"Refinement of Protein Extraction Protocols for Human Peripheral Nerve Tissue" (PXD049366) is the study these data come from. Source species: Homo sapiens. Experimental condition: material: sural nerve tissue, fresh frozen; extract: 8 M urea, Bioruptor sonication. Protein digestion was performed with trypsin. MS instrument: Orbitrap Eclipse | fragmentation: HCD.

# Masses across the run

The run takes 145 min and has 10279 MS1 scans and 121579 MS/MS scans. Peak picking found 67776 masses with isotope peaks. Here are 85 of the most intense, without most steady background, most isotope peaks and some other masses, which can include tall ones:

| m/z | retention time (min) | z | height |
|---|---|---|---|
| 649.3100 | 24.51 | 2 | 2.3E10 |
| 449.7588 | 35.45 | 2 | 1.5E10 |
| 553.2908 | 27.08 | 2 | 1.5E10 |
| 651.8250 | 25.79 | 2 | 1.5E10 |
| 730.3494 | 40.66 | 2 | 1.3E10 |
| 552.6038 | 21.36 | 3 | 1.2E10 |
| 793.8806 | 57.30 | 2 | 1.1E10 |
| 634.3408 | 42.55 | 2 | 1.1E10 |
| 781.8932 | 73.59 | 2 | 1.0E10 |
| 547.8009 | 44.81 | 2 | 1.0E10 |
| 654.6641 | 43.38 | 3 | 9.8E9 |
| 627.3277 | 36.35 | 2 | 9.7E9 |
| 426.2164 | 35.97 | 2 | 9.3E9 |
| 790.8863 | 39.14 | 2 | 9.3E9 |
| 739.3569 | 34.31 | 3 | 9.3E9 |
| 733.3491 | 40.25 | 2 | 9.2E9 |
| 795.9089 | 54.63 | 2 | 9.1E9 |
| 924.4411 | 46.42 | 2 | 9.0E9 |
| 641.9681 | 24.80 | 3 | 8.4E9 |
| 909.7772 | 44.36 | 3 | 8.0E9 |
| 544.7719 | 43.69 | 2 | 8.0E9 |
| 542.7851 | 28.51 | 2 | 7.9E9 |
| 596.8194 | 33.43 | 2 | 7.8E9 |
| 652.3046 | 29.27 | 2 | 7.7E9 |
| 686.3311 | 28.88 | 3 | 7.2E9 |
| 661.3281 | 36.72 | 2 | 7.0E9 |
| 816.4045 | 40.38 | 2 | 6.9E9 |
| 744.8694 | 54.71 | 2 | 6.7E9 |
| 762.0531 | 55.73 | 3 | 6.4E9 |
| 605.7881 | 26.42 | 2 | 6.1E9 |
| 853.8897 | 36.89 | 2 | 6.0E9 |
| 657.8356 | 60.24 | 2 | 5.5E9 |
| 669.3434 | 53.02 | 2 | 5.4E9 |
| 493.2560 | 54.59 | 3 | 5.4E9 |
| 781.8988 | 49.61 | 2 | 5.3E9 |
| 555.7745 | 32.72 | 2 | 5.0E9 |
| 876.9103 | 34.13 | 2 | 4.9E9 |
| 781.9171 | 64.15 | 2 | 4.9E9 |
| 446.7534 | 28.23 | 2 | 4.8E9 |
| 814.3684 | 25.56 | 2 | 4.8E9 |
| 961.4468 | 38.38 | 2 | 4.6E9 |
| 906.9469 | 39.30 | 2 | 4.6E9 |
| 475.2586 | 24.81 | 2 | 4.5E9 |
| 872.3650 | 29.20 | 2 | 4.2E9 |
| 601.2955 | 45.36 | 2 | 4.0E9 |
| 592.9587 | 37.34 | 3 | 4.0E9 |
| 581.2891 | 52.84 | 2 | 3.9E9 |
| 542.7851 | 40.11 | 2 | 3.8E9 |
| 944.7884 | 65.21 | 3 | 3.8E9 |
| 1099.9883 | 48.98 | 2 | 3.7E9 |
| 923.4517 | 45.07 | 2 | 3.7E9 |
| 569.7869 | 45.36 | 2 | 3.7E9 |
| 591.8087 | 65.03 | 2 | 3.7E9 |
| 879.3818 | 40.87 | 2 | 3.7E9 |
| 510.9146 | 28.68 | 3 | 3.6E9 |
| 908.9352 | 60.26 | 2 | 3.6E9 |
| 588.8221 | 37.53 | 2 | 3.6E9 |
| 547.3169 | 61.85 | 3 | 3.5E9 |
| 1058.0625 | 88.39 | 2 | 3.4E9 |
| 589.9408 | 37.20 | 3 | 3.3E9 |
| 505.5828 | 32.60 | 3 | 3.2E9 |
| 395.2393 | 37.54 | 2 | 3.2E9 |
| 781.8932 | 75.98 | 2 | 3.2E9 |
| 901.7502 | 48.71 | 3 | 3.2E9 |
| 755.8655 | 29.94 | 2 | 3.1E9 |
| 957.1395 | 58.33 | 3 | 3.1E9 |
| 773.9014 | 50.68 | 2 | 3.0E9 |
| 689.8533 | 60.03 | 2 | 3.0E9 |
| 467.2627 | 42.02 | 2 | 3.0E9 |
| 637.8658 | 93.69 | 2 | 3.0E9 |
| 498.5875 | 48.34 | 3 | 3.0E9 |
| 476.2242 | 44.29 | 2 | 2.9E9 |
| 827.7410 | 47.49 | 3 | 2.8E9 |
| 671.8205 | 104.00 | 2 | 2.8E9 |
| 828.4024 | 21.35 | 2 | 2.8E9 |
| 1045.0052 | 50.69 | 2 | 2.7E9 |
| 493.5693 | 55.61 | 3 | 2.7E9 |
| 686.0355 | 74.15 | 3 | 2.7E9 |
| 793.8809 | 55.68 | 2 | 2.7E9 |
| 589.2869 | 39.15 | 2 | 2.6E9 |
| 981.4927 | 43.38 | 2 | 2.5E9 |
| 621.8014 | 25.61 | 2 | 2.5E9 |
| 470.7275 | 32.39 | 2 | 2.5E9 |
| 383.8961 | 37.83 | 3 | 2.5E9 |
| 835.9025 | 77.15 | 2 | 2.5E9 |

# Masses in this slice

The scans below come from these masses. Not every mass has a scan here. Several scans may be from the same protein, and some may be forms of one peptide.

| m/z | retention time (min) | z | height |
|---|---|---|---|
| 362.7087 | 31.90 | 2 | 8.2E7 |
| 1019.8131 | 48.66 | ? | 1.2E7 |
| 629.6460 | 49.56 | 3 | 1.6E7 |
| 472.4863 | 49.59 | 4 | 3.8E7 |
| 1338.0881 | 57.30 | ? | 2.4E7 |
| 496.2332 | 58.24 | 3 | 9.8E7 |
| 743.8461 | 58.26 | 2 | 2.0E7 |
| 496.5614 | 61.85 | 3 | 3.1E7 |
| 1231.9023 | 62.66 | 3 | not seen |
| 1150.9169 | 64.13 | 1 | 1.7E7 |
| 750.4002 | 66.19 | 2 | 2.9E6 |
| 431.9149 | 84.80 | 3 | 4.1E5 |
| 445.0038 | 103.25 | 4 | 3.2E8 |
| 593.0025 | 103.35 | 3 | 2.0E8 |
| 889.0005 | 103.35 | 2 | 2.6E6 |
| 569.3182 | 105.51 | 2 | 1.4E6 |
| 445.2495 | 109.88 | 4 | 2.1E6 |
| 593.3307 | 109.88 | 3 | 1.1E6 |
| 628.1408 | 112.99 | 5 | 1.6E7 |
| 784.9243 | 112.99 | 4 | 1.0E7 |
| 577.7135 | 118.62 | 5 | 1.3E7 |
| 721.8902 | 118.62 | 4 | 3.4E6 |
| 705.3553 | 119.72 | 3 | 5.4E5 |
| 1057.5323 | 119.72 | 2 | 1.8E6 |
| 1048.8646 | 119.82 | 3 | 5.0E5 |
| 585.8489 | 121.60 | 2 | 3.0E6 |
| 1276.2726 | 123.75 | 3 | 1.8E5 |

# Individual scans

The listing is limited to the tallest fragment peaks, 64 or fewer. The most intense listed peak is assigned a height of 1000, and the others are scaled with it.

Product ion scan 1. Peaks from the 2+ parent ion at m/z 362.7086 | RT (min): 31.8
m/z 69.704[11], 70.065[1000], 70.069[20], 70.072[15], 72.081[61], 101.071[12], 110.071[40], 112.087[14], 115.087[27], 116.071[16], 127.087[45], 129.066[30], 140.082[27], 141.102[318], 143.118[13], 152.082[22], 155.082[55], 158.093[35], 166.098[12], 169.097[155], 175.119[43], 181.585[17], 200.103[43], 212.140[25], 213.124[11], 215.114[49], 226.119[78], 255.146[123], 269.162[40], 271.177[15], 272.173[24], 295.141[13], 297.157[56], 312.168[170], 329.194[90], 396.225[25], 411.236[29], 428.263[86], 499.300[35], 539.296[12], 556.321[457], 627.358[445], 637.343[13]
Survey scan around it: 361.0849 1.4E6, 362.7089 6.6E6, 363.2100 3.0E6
Best candidate: GPAGLGPR, 0.85 / PGAGLGPR, 0.10
Two adjacent residues could be the other way round.
Source protein: Eukaryotic translation initiation factor 4 gamma 1 (EIF4G1, Q04637)
Peak identities, taking the likeliest candidate: 70.065: imm(P) | 141.102: int(PA-CO) | 312.168: y3-NH3 | 169.097: int(PA) | 255.146: y2-NH3 | 329.194: y3 | 226.119: b3 | 155.082: b2 | 127.087: a2 | 175.119: y1 | 158.093: y1-NH3 | 499.300: y5 | 129.066: int(AG) | 396.225: b5 | 272.173: y2 | 112.087: imm(R-NH3) | 101.071: int(AG-CO)

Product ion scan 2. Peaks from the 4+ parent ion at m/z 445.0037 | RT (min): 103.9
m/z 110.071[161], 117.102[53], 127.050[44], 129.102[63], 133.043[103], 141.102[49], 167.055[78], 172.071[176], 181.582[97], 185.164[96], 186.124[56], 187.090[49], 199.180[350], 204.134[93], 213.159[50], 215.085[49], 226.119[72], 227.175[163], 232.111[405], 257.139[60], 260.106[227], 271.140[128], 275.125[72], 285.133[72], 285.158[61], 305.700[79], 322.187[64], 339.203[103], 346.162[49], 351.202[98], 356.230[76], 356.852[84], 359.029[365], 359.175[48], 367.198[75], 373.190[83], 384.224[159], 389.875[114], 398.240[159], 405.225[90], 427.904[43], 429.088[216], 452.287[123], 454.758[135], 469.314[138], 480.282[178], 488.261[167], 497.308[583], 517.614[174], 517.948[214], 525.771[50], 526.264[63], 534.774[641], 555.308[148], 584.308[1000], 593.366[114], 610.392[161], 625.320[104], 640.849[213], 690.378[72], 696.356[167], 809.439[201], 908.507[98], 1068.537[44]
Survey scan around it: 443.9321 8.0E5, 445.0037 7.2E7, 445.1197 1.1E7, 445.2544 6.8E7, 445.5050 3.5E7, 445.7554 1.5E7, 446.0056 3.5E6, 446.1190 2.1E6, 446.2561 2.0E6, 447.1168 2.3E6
Best candidate: LLGNVLVC[+57.0215]VLAHHFGK, 0.99
Source protein: Hemoglobin subunit beta (HBB, P68871) (or a close relative)
Peak identities: 584.308: y10^2 | 534.774: y9^2 | 497.308: b5 | 232.111: int(VC[+57.0215]-CO) | 199.180: a2 | 260.106: int(VC[+57.0215]) | 517.948: y14^3 iso1 | 640.849: y11^2 | 809.439: y7 | 480.282: b5-NH3 | 172.071: int(GN) | 517.614: y14^3 | 696.356: y6 | 488.261: y4 | 227.175: b2 | 610.392: b6 | 110.071: imm(H) | 398.240: b4 | 384.224: int(LGNV) | 555.308: y15^3 | 469.314: a5 | 454.758: y8^2 | 271.140: int(GNV) | 389.875: y10^3 | 593.366: b6-NH3 | 625.320: y5 | 133.043: imm(C(cam)) | 351.202: y3 | 908.507: y8 | 185.164: int(VL-CO) | 204.134: y2 | 405.225: y7^2 | 356.852: y9^3 | 373.190: int(LVC[+57.0215]) | 690.378: y12^2 | 275.125: int(HH) | 285.133: int(HF) | 322.187: int(LAH) | 129.102: y1-H2O | 526.264: y9-NH3^2 | 257.139: int(HF-CO) | 186.124: y2-H2O | 213.159: int(VL) | 346.162: int(AHH) | 359.175: int(VC[+57.0215]V) | 1068.537: y9

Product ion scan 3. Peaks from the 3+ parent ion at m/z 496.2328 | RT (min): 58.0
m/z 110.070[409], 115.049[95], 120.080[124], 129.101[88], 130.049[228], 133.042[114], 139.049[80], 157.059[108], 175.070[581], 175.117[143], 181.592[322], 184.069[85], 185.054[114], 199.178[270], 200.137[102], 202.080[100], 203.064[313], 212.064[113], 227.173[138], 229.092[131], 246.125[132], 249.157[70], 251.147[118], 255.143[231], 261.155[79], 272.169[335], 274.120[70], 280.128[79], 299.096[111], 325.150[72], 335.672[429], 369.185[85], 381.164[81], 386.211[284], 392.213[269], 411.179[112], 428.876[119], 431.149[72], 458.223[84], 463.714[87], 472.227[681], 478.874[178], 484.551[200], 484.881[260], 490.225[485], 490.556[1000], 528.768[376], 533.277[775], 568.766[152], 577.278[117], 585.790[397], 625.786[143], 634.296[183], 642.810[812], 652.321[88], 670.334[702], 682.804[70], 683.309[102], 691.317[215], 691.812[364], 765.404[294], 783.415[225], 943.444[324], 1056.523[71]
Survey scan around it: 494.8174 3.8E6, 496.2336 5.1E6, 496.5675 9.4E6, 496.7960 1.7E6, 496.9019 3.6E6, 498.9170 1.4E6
Best candidate: DSNNLC[+57.0215]LHFNPR, 0.99
Source protein: Galectin-1 (LGALS1, P09382)
Peak identities: 490.556: precursor-NH3^3 | 642.810: y10^2 | 533.277: y4 | 670.334: y5 | 472.227: y7^2 | 175.070: a2 | 490.225: precursor-H2O^3 | 335.672: y5^2 | 110.070: imm(H) | 585.790: y9^2 | 528.768: y8^2 | 272.169: y2 | 943.444: y7 | 203.064: b2 | 386.211: y3 | 392.213: y6^2 | 255.143: y2-NH3 | 783.415: y6 | 634.296: y10-NH3^2 | 175.117: y1 | 246.125: int(LC[+57.0215]-CO) | 229.092: int(NN) | 120.080: imm(F) | 428.876: y10^3 | 251.147: int(LH) | 577.278: y9-NH3^2 | 185.054: b2-H2O | 133.042: imm(C(cam)) | 411.179: int(C[+57.0215]LH) | 299.096: b3-H2O | 202.080: int(SN) | 463.714: y7-NH3^2 | 184.069: int(SN-H2O) | 369.185: y3-NH3 | 431.149: b4 | 1056.523: y8 | 274.120: int(LC[+57.0215])

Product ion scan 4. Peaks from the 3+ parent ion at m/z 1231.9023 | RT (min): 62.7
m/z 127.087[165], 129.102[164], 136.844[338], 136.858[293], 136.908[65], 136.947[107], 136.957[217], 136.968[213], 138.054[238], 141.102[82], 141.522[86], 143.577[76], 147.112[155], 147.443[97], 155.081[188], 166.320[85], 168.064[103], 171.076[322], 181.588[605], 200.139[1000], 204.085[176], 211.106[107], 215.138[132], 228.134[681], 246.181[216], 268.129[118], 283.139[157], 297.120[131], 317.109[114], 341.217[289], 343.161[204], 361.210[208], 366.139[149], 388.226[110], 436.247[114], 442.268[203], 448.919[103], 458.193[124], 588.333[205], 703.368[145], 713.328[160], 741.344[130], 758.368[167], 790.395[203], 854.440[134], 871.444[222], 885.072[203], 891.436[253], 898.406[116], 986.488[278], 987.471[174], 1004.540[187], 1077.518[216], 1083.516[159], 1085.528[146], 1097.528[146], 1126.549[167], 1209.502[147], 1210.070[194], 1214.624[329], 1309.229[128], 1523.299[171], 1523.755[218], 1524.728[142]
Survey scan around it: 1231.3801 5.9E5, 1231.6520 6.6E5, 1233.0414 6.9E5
Best candidate: unknown

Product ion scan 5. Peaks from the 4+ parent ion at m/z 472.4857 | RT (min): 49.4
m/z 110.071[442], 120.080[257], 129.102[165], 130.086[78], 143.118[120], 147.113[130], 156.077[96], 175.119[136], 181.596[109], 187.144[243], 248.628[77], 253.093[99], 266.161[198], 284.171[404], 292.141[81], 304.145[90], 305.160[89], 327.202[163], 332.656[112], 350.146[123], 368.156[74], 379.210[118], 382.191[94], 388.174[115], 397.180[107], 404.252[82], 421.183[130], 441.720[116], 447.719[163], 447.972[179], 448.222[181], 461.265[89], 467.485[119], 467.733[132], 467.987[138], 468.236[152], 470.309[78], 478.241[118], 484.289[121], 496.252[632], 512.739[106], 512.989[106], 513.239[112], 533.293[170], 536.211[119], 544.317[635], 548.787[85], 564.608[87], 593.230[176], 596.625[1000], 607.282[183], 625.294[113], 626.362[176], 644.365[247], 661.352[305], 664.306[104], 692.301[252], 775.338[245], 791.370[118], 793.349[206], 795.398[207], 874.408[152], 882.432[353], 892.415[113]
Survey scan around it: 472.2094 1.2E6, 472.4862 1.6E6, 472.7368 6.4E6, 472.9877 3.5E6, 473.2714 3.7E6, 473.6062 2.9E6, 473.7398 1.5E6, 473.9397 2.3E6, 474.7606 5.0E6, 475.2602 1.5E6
Best candidate: VPGHEDGVTISGLEPDHK, 0.99
Source protein: Tenascin-X (TNXB, P22105)
Peak identities: 596.625: y17^3 | 496.252: y4 | 110.071: imm(H) | 284.171: y2 | 882.432: y8 | 692.301: b7 | 795.398: y7 | 266.161: y2-H2O | 607.282: y5-H2O | 448.222: y17^4 iso2 | 447.972: y17^4 iso1 | 593.230: int(PGHEDG) | 129.102: y1-H2O | 447.719: y17^4 | 874.408: b9-H2O | 468.236: precursor-NH3^4 | 467.987: precursor-H2O^4 | 147.113: y1 | 421.183: int(PGHE) | 350.146: int(PDH) | 536.211: int(PGHED) | 791.370: b8 | 478.241: y4-H2O | 441.720: y8^2 | 625.294: y5 | 892.415: b9 | 664.306: a7 | 253.093: int(DH) | 304.145: y5-H2O^2 | 548.787: y10^2 | 292.141: int(PGH) | 130.086: y1-NH3 | 248.628: y4^2
Looks chimeric with: RLTVSSLQESGLK [z=3] - 404.252: y4 | 470.309: b4 | 533.293: y5 | 661.352: y6

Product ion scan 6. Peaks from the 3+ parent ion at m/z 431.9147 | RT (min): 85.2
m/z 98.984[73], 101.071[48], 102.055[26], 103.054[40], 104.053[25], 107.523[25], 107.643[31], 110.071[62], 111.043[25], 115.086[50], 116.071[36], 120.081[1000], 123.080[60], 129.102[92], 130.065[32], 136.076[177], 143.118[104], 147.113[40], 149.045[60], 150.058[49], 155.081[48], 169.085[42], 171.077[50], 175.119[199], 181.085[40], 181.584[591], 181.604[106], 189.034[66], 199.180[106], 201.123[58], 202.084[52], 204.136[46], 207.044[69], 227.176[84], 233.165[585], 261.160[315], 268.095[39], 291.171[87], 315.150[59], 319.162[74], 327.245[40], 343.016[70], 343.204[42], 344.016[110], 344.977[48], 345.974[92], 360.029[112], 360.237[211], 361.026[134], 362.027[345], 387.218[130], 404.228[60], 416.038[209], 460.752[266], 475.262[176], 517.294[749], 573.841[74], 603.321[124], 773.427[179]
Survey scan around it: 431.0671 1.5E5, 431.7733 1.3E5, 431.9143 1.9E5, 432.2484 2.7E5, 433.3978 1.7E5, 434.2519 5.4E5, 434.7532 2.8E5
Best candidate: FLLFGIQDGKR, 0.99
Source protein: Tenascin-X (TNXB, P22105)
Peak identities: 120.081: imm(F) | 517.294: y9^2 | 233.165: a2 | 261.160: b2 | 460.752: y8^2 | 360.237: y3 | 175.119: y1 | 773.427: y7 | 475.262: y4 | 387.218: y7^2 | 603.321: y5 | 199.180: int(LL-CO) | 227.176: int(LL) | 573.841: y10^2 | 101.071: imm(Q)

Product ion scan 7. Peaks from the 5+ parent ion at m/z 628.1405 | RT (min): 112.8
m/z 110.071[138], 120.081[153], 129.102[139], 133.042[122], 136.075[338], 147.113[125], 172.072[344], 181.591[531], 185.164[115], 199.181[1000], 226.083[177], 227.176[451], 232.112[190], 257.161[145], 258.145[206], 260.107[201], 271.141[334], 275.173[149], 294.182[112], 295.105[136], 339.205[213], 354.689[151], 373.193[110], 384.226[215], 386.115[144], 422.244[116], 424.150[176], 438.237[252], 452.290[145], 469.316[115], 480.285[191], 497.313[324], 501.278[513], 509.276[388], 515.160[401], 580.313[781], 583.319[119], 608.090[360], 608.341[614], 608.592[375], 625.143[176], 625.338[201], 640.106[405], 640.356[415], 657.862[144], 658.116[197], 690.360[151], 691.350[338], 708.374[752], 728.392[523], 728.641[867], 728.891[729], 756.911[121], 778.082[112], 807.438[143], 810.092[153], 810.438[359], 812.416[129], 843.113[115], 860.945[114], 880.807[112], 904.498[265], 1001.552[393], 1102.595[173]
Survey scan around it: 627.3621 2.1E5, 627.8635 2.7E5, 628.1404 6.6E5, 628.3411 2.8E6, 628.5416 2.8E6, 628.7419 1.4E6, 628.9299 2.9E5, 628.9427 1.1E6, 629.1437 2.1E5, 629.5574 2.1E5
Compared with scan 2, the neutral mass is about 1359.68 Da heavier. The peaks in common include that scan's b2 and b5. Shifted by that mass, divided by the ion's charge: that scan's y9^3 to 810.092 (y21^3 here), y10^3 to 843.113 (y22^3 here).
Best candidate: LLGNVLVC[+57.0215]VLAHHFGKEFTPPVQAAYQK, 0.99
Source protein: Hemoglobin subunit beta (HBB, P68871) (or a close relative)
Peak identities: 199.181: a2 | 580.313: y5 | 708.374: y6 | 501.278: y9^2 | 227.176: b2 | 1001.552: y9 | 509.276: y4 | 810.438: b22^3 | 172.072: int(GN) | 136.075: imm(Y) | 691.350: y6-NH3 | 271.141: int(GNV) | 497.313: b5 | 904.498: y8 | 438.237: y3 | 384.226: int(LGNV) | 258.145: y2-NH3 | 625.338: y11^2 | 260.107: int(VC[+57.0215]) | 480.285: b5-NH3 | 232.112: int(VC[+57.0215]-CO) | 1102.595: y10 | 810.092: y21^3 | 120.081: imm(F) | 354.689: y6^2 | 275.173: y2 | 257.161: y2-H2O | 807.438: y7 | 129.102: y1-H2O | 110.071: imm(H) | 147.113: y1 | 133.042: imm(C(cam)) | 422.244: int(PPVQ) | 469.316: a5 | 843.113: y22^3 | 294.182: int(PPV) | 880.807: y23^3 | 373.193: int(LVC[+57.0215])

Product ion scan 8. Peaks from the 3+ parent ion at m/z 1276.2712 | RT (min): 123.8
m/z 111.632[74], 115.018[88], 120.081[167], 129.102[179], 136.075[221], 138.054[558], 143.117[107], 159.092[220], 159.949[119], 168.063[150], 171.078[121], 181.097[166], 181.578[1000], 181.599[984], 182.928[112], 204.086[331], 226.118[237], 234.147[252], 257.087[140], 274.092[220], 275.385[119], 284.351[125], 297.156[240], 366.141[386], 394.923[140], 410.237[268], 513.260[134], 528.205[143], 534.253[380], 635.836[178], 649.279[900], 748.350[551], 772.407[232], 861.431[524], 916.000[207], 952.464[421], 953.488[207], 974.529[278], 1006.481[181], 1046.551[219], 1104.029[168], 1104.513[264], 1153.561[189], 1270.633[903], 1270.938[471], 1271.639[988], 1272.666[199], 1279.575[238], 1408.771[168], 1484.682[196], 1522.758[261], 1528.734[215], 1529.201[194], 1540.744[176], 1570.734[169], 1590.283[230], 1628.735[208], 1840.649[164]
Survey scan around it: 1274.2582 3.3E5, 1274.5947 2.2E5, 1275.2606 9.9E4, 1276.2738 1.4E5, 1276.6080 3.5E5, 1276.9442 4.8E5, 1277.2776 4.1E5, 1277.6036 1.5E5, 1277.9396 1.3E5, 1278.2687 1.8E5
Best candidate: LSWSVAQGPFDSFVVQYEDTN[+0.9840]GQPQALLVDGDQSK, 0.50 / LSWSVAQGPFDSFVVQYEDTNGQPQ[+0.9840]ALLVDGDQSK, 0.25
These differ only in where the modification sits.
Source protein: Tenascin-X (TNXB, P22105) (or a close relative), if the peptide is right
Peak identities, taking the likeliest candidate: 649.279: y6 | 748.350: y7 | 861.431: y8 | 534.253: y5 | 974.529: y9 | 234.147: y2 | 297.156: int(PQA) | 772.407: b7 | 136.075: imm(Y) | 159.092: imm(W) | 1153.561: y21^2 | 129.102: y1-H2O | 635.836: y12^2 | 1104.029: y20^2 | 120.081: imm(F)

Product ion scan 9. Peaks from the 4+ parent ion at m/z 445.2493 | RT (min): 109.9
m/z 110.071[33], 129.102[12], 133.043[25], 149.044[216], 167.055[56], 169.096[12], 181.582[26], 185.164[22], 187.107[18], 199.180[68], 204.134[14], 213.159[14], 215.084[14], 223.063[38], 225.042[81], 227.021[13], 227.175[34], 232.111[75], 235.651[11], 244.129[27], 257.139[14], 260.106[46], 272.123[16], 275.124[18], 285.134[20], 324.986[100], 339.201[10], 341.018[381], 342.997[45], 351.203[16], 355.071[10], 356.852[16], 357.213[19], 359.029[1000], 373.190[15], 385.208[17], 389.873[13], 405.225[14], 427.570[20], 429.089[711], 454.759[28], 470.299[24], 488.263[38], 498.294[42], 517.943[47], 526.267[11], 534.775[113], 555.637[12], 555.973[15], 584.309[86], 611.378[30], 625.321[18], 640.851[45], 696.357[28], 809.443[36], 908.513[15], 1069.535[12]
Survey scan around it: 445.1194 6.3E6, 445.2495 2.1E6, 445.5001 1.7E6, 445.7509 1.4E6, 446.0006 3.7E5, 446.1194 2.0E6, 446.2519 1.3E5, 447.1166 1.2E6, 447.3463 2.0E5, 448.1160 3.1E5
Against scan 2, the neutral mass is about 0.98 Da heavier. The peaks in common include scan 2's y7^2, y8, y8^2, y9^2, y9^3, y10^2, y10^3 and y11^2. Moved by the same mass, divided by the ion's charge: scan 2's b5 to 498.294, b6 to 611.378, y14^3 to 517.943, y15^3 to 555.637.
Best candidate: LLGN[+0.9840]VLVC[+57.0215]VLAHHFGK, 0.95
Source protein: Hemoglobin subunit beta (HBB, P68871) (or a close relative)
Peak identities: 534.775: y9^2 | 584.309: y10^2 | 199.180: a2 | 517.943: y14^3 | 640.851: y11^2 | 498.294: b5 | 488.263: y4 | 809.443: y7 | 227.175: b2 | 110.071: imm(H) | 611.378: b6 | 454.759: y8^2 | 696.357: y6 | 133.043: imm(C(cam)) | 470.299: a5 | 427.570: y11^3 | 187.107: y2-NH3 | 625.321: y5 | 385.208: int(LGN[+0.9840]V) | 356.852: y9^3 | 272.123: int(GN[+0.9840]V) | 351.203: y3 | 555.973: y15^3 iso1 | 373.190: int(LVC[+57.0215]) | 908.513: y8 | 405.225: y7^2 | 204.134: y2 | 389.873: y10^3 | 555.637: y15^3 | 129.102: y1-H2O | 526.267: y9-NH3^2

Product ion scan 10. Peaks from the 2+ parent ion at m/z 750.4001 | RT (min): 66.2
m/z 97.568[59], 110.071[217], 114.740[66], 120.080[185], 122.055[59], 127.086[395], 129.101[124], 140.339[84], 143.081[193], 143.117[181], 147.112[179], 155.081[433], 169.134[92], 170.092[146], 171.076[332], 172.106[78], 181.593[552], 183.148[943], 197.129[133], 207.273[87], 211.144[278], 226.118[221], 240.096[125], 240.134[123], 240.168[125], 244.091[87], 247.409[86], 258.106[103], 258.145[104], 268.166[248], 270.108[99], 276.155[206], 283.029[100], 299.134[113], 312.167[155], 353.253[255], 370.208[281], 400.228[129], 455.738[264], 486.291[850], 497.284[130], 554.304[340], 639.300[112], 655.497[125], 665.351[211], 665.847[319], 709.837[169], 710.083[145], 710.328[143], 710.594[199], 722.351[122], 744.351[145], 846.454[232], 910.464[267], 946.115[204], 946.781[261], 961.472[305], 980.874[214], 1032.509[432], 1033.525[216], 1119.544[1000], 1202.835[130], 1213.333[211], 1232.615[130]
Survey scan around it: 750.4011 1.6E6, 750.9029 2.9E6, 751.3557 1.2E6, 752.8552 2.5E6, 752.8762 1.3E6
Best candidate: LGPISADSTTAPLEK, 0.99
Source protein: Tenascin-X (TNXB, P22105)
Peak identities: 1119.544: y11 | 486.291: y4 | 1032.509: y10 | 665.847: y13^2 iso1 | 961.472: y9 | 268.166: b3 | 846.454: y8 | 665.351: y13^2 | 276.155: y2 | 143.117: a2 | 147.112: y1 | 1232.615: y12 | 240.168: a3 | 129.101: y1-H2O | 258.145: y2-H2O

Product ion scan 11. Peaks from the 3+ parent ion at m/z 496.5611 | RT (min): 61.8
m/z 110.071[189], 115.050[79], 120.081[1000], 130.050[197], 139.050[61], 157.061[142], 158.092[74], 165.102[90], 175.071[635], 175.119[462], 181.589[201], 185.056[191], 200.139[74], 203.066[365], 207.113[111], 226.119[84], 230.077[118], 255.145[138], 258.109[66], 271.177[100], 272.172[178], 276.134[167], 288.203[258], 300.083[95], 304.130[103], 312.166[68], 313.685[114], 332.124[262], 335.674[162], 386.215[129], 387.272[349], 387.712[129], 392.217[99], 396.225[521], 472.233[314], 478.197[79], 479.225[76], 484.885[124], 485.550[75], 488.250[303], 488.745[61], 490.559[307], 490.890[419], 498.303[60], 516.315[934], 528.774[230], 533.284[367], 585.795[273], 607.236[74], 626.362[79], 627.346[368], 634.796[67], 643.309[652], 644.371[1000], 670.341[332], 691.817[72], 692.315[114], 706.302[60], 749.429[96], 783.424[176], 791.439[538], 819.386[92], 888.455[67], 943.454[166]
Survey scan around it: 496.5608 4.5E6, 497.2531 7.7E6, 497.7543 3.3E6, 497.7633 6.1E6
Compared with scan 3, this peptide measures about 0.98 Da heavier. Recurring here: scan 3's y5, y5^2, y6, y6^2, y7, y7^2, y8^2 and y9^2. Moved by the same mass, divided by the ion's charge: scan 3's y10^2 to 643.309.
Best candidate: DSN[+0.9840]NLC[+57.0215]LHFNPR, 0.95
Source protein: Galectin-1 (LGALS1, P09382)
Peak identities: 120.081: imm(F) | 643.309: y10^2 | 175.071: a2 | 175.119: y1 | 490.890: precursor-NH3^3 | 533.284: y4 | 203.066: b2 | 670.341: y5 | 472.233: y7^2 | 490.559: precursor-H2O^3 | 585.795: y9^2 | 528.774: y8^2 | 185.056: b2-H2O | 110.071: imm(H) | 272.172: y2 | 783.424: y6 | 943.454: y7 | 335.674: y5^2 | 255.145: y2-NH3 | 386.215: y3 | 230.077: int(N[+0.9840]N) | 392.217: y6^2 | 300.083: b3-H2O | 478.197: b8^2 | 158.092: y1-NH3 | 634.796: y10-NH3^2

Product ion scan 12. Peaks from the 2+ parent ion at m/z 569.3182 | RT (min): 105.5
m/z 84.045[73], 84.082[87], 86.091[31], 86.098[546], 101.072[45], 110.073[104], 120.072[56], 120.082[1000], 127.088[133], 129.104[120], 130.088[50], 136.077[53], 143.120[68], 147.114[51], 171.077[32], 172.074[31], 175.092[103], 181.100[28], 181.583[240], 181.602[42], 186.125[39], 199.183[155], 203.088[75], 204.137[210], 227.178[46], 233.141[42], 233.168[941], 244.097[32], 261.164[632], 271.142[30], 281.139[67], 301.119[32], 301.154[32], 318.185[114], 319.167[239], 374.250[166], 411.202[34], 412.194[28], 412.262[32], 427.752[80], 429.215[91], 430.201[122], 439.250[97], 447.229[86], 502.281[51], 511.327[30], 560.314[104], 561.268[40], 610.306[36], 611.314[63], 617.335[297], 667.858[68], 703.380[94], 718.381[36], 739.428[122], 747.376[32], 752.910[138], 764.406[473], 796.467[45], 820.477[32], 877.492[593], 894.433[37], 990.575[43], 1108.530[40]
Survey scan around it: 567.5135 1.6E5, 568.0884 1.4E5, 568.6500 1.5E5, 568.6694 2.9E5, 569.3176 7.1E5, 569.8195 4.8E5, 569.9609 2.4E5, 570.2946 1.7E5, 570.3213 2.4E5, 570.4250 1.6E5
Against scan 6, this peptide measures about 156.10 Da lighter. Recurring here: scan 6's b2. Shifted by that mass, divided by the ion's charge: scan 6's y3 to 204.137 (y2 here), y4 to 319.167 (y3 here), y5 to 447.229 (y4 here), y7 to 617.335 (y6 here), y9^2 to 439.250 (y8^2 here).
Best candidate: FLLFGIQDGK, 0.99
Source protein: Tenascin-X (TNXB, P22105)
Peak identities: 120.082: imm(F) | 233.168: a2 | 261.164: b2 | 877.492: y8 | 86.098: imm(L/I) | 764.406: y7 | 617.335: y6 | 319.167: y3 | 204.137: y2 | 374.250: b3 | 199.183: int(LL-CO) | 430.201: y4-NH3 | 129.104: y1-H2O | 318.185: int(LFG) | 560.314: y5 | 439.250: y8^2 | 429.215: y4-H2O | 84.082: imm(K-NH3) | 447.229: y4 | 84.045: imm(Q-NH3) | 147.114: y1 | 130.088: y1-NH3 | 227.178: int(LL) | 101.072: imm(Q) | 990.575: y9 | 186.125: y2-H2O | 301.119: int(QDG) | 747.376: y7-NH3 | 244.097: int(QD) | 301.154: y3-H2O

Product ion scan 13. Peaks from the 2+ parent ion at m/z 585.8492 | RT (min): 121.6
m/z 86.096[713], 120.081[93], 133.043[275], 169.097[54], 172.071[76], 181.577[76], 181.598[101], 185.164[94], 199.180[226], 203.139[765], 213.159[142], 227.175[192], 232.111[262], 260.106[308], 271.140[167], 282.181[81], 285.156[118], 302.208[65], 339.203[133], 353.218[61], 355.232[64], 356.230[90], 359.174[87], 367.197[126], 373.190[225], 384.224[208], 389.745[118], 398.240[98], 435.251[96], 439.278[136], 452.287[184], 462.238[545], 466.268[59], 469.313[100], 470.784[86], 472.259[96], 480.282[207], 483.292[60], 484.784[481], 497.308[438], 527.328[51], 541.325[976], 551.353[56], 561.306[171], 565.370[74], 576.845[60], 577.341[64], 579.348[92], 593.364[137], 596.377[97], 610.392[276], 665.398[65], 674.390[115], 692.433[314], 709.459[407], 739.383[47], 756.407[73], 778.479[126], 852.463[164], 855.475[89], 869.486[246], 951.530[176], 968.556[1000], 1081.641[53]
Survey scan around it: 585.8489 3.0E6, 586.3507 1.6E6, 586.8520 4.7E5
Relative to scan 2, this peptide measures about 606.30 Da lighter. Recurring here: scan 2's b2, b4, b5 and b6. Moved by the same mass: scan 2's y7 to 203.139 (y2 here), y8 to 302.208 (y3 here), y9 to 462.238 (y4 here).
Best candidate: LLGNVLVC[+57.0215]VLA, 0.99
Source protein: Hemoglobin subunit beta (HBB, P68871) (or a close relative)
Peak identities: 968.556: b9 | 203.139: y2 | 86.096: imm(L/I) | 462.238: y4 | 497.308: b5 | 709.459: b7 | 692.433: b7-NH3 | 260.106: int(VC[+57.0215]) | 610.392: b6 | 133.043: imm(C(cam)) | 232.111: int(VC[+57.0215]-CO) | 869.486: b8 | 199.180: a2 | 373.190: int(LVC[+57.0215]) | 384.224: int(LGNV) | 480.282: b5-NH3 | 227.175: b2 | 951.530: b9-NH3 | 561.306: y5 | 271.140: int(GNV) | 852.463: b8-NH3 | 213.159: int(VL) | 593.364: b6-NH3 | 285.156: int(LGN) | 674.390: y6 | 469.313: a5 | 398.240: b4 | 472.259: int(VLVC[+57.0215]) | 185.164: int(VL-CO) | 359.174: int(VC[+57.0215]V) | 172.071: int(GN) | 302.208: y3 | 577.341: precursor-NH3^2 | 576.845: precursor-H2O^2 | 1081.641: b10

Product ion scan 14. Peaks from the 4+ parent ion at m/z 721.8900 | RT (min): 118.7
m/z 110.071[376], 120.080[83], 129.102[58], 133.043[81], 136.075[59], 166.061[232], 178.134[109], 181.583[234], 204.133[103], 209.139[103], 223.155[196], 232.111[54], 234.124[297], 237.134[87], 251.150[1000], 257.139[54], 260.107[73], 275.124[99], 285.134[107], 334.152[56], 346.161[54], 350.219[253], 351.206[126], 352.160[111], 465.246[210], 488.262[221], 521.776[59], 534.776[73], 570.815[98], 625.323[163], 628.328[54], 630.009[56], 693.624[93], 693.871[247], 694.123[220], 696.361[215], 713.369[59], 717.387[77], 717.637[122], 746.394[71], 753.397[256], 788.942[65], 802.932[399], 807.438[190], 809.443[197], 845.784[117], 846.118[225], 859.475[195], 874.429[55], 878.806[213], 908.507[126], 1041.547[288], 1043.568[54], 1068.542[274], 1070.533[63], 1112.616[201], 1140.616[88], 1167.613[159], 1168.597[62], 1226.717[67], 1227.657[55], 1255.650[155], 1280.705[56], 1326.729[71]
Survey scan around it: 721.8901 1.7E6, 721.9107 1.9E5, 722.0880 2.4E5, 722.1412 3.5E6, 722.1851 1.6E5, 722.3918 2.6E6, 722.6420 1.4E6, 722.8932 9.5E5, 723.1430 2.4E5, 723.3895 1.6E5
Against scan 2, the neutral mass is about 1107.55 Da heavier. Recurring here: scan 2's y3, y4, y5, y6, y7, y8, y9 and y9^2.
Best candidate: LHVDPENFRLLGNVLVC[+57.0215]VLAHHFGK, 0.99
Source protein: Hemoglobin subunit beta (HBB, P68871) (or a close relative)
Peak identities: 251.150: b2 | 802.932: b14^2 | 110.071: imm(H) | 1068.542: y9 | 753.397: b13^2 | 350.219: b3 | 693.871: y24^4 iso1 | 846.118: y22^3 iso1 | 488.262: y4 | 694.123: y24^4 iso2 | 696.361: y6 | 878.806: y23^3 | 465.246: b4 | 809.443: y7 | 223.155: a2 | 859.475: b15^2 | 807.438: y21^3 | 625.323: y5 | 1167.613: y10 | 351.206: y3 | 908.507: y8 | 717.637: precursor-NH3^4 | 845.784: y22^3 | 352.160: int(HVD) | 285.134: int(HF) | 204.133: y2 | 209.139: int(HV-CO) | 275.124: int(HH) | 693.624: y24^4 | 237.134: int(HV) | 120.080: imm(F) | 133.043: imm(C(cam)) | 717.387: precursor-H2O^4 | 260.107: int(VC[+57.0215]) | 534.776: y9^2 | 129.102: y1-H2O | 1280.705: y11 | 257.139: int(HF-CO) | 232.111: int(VC[+57.0215]-CO) | 346.161: int(AHH)

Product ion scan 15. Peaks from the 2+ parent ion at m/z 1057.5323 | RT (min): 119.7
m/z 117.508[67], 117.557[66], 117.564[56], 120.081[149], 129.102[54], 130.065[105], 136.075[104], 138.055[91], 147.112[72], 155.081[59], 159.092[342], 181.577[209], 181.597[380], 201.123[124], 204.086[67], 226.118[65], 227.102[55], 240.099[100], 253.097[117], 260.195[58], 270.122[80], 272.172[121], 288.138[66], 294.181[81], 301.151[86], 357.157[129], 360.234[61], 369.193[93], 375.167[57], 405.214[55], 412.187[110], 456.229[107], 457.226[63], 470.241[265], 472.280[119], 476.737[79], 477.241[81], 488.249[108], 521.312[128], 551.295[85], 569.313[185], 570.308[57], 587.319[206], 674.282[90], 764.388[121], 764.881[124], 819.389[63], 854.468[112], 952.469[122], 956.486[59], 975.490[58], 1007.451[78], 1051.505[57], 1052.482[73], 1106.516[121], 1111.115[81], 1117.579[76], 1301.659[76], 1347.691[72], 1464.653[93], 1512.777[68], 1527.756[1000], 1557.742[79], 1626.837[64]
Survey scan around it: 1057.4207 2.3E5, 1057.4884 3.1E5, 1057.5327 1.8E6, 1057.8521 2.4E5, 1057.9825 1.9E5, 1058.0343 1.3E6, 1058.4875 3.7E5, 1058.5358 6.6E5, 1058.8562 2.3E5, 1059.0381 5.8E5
Best candidate: LSWTVPEGQFDSFVVQFK, 0.90
Source protein: Tenascin-X (TNXB, P22105)
Peak identities: 1527.756: y13 | 159.092: imm(W) | 470.241: b4-H2O | 587.319: b5 | 569.313: b5-H2O | 120.081: imm(F) | 357.157: int(SWT-H2O) | 521.312: y4 | 201.123: b2 | 952.469: y8-NH3 | 764.388: y13^2 | 854.468: y7 | 488.249: b4 | 369.193: b3-H2O | 674.282: int(PEGQFD) | 294.181: y2 | 1301.659: y11 | 147.112: y1 | 1626.837: y14 | 375.167: int(SWT) | 227.102: int(PE) | 405.214: y3-NH3 | 129.102: y1-H2O

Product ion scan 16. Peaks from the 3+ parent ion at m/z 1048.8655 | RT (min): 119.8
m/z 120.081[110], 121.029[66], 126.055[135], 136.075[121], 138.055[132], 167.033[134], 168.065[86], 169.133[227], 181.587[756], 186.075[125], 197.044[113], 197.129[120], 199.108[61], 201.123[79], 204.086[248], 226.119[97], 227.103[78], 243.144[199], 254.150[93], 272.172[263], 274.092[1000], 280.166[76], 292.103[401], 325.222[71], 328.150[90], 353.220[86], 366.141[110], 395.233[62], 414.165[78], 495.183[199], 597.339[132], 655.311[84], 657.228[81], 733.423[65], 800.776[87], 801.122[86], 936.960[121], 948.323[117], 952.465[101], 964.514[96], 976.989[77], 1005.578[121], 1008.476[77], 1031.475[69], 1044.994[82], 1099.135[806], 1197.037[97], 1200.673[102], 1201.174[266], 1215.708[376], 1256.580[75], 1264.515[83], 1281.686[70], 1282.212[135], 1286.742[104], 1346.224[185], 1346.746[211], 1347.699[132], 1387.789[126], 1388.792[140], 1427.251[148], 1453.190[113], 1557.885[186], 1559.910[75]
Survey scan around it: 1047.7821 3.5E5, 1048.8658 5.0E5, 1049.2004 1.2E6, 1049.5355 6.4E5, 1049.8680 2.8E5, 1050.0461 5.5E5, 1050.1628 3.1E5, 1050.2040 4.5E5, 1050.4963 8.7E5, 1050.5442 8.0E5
Best candidate: VGPVSTVGITAPLPTPLPVEPR with O-linked sugar of composition HexNAc1Hex1NeuAc2 (+947.323 Da); the site is not settled, 0.90
Source protein: Tenascin-X (TNXB, P22105)
Peak identities: 274.092: ox NeuAc-H2O | 1099.135: Y0^2 | 292.103: ox NeuAc | 1215.708: y11 | 1201.174: Y1^2 iso1 | 272.172: y2 | 204.086: ox HexNAc | 169.133: int(PV-CO) | 1557.885: y15 | 1388.792: y13 iso1 | 138.055: ox HexNAc fragment | 597.339: y5 | 1387.789: y13 | 186.075: ox HexNAc-H2O | 1005.578: y9 | 197.129: int(PV) | 366.141: ox HexHexNAc | 1286.742: y12 | 1200.673: Y1^2 | 254.150: b3 | 800.776: Y1^3 | 353.220: b4 | 168.065: ox HexNAc-2H2O | 657.228: ox HexHexNAcNeuAc | 201.123: int(TV) | 227.103: int(EP) | 325.222: a4 | 395.233: y7-H2O^2 | 199.108: int(PT)

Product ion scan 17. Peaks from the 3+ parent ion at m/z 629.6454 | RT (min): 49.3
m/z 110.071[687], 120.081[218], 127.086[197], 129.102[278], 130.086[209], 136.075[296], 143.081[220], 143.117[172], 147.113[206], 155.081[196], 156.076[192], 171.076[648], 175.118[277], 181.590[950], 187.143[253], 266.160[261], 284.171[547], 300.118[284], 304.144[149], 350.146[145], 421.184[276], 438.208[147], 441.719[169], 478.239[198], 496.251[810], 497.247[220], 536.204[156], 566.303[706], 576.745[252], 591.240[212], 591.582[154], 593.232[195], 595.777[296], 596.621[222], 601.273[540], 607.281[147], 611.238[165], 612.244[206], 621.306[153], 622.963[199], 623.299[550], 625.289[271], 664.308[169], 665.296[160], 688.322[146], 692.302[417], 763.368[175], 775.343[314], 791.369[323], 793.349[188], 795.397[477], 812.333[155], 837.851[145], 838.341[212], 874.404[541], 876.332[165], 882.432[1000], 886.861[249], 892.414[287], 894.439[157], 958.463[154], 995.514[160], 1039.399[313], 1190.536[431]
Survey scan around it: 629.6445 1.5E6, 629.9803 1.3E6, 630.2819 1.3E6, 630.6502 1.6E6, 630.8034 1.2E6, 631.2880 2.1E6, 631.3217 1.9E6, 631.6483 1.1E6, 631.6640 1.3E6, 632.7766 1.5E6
Same neutral mass as scan 5, at another charge and at about the same time. Shared peaks include scan 5's y1, y2, y4, y5, y7, y8, y8^2 and y17^3.
Best candidate: VPGHEDGVTISGLEPDHK, 0.99
Source protein: Tenascin-X (TNXB, P22105)
Peak identities: 882.432: y8 | 496.251: y4 | 110.071: imm(H) | 284.171: y2 | 874.404: b9-H2O | 795.397: y7 | 692.302: b7 | 791.369: b8 | 892.414: b9 | 129.102: y1-H2O | 421.184: int(PGHE) | 625.289: y5 | 266.160: y2-H2O | 596.621: y17^3 | 130.086: y1-NH3 | 147.113: y1 | 478.239: y4-H2O | 593.232: int(PGHEDG) | 763.368: a8 | 441.719: y8^2 | 664.308: a7 | 995.514: y9 | 894.439: y17^2 | 304.144: y5-H2O^2 | 607.281: y5-H2O | 350.146: int(PDH)

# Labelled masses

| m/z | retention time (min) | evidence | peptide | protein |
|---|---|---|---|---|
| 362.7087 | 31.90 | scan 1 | GPAGLGPR | EIF4G1 |
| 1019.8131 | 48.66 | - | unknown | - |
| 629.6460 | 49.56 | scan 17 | VPGHEDGVTISGLEPDHK | TNXB |
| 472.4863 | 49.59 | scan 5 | VPGHEDGVTISGLEPDHK | TNXB |
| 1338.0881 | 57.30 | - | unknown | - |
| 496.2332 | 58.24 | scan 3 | DSNNLC[+57.0215]LHFNPR | LGALS1 |
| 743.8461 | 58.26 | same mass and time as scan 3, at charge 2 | DSNNLC[+57.0215]LHFNPR | LGALS1 |
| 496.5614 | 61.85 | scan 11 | DSN[+0.9840]NLC[+57.0215]LHFNPR | LGALS1 |
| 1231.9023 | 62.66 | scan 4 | unknown | - |
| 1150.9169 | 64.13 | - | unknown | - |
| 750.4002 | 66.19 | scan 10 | LGPISADSTTAPLEK | TNXB |
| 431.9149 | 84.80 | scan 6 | FLLFGIQDGKR | TNXB |
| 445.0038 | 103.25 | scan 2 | LLGNVLVC[+57.0215]VLAHHFGK | HBB (or a close relative) |
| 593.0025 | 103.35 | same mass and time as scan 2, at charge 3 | LLGNVLVC[+57.0215]VLAHHFGK | HBB (or a close relative) |
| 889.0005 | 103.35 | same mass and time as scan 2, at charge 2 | LLGNVLVC[+57.0215]VLAHHFGK | HBB (or a close relative) |
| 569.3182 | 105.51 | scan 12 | FLLFGIQDGK | TNXB |
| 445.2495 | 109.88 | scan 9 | LLGN[+0.9840]VLVC[+57.0215]VLAHHFGK | HBB (or a close relative) |
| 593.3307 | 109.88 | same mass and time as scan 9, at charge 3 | LLGN[+0.9840]VLVC[+57.0215]VLAHHFGK | HBB (or a close relative) |
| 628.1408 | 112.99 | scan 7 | LLGNVLVC[+57.0215]VLAHHFGKEFTPPVQAAYQK | HBB (or a close relative) |
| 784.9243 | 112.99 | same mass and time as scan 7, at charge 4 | LLGNVLVC[+57.0215]VLAHHFGKEFTPPVQAAYQK | HBB (or a close relative) |
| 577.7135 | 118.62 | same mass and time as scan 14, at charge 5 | LHVDPENFRLLGNVLVC[+57.0215]VLAHHFGK | HBB (or a close relative) |
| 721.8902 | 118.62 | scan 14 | LHVDPENFRLLGNVLVC[+57.0215]VLAHHFGK | HBB (or a close relative) |
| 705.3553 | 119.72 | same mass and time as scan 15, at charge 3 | LSWTVPEGQFDSFVVQFK | TNXB |
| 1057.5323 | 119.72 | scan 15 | LSWTVPEGQFDSFVVQFK | TNXB |
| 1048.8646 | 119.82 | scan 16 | VGPVSTVGITAPLPTPLPVEPR + O-linked sugar of composition HexNAc1Hex1NeuAc2 (+947.323 Da) (site open) | TNXB |
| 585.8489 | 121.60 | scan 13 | LLGNVLVC[+57.0215]VLA | HBB (or a close relative) |
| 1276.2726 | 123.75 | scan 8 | LSWSVAQGPFDSFVVQYEDTN[+0.9840]GQPQALLVDGDQSK (uncertain) | TNXB (or a close relative), if the peptide is right |

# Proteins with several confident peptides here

- Scans 2, 7, 9, 13 and 14: 4 peptides of Hemoglobin subunit beta (HBB, P68871). These scans cover residues 97-133 of its 147 residues. 1 of the peptides could also come from a close relative.
- Scans 5, 6, 10, 12, 15, 16 and 17: 6 peptides of Tenascin-X (TNXB, P22105). These scans cover residues 1643-1653, 1692-1709, 2240-2257, 3243-3264 and 3432-3446 of its 4244 residues. Scan 8 may belong here too.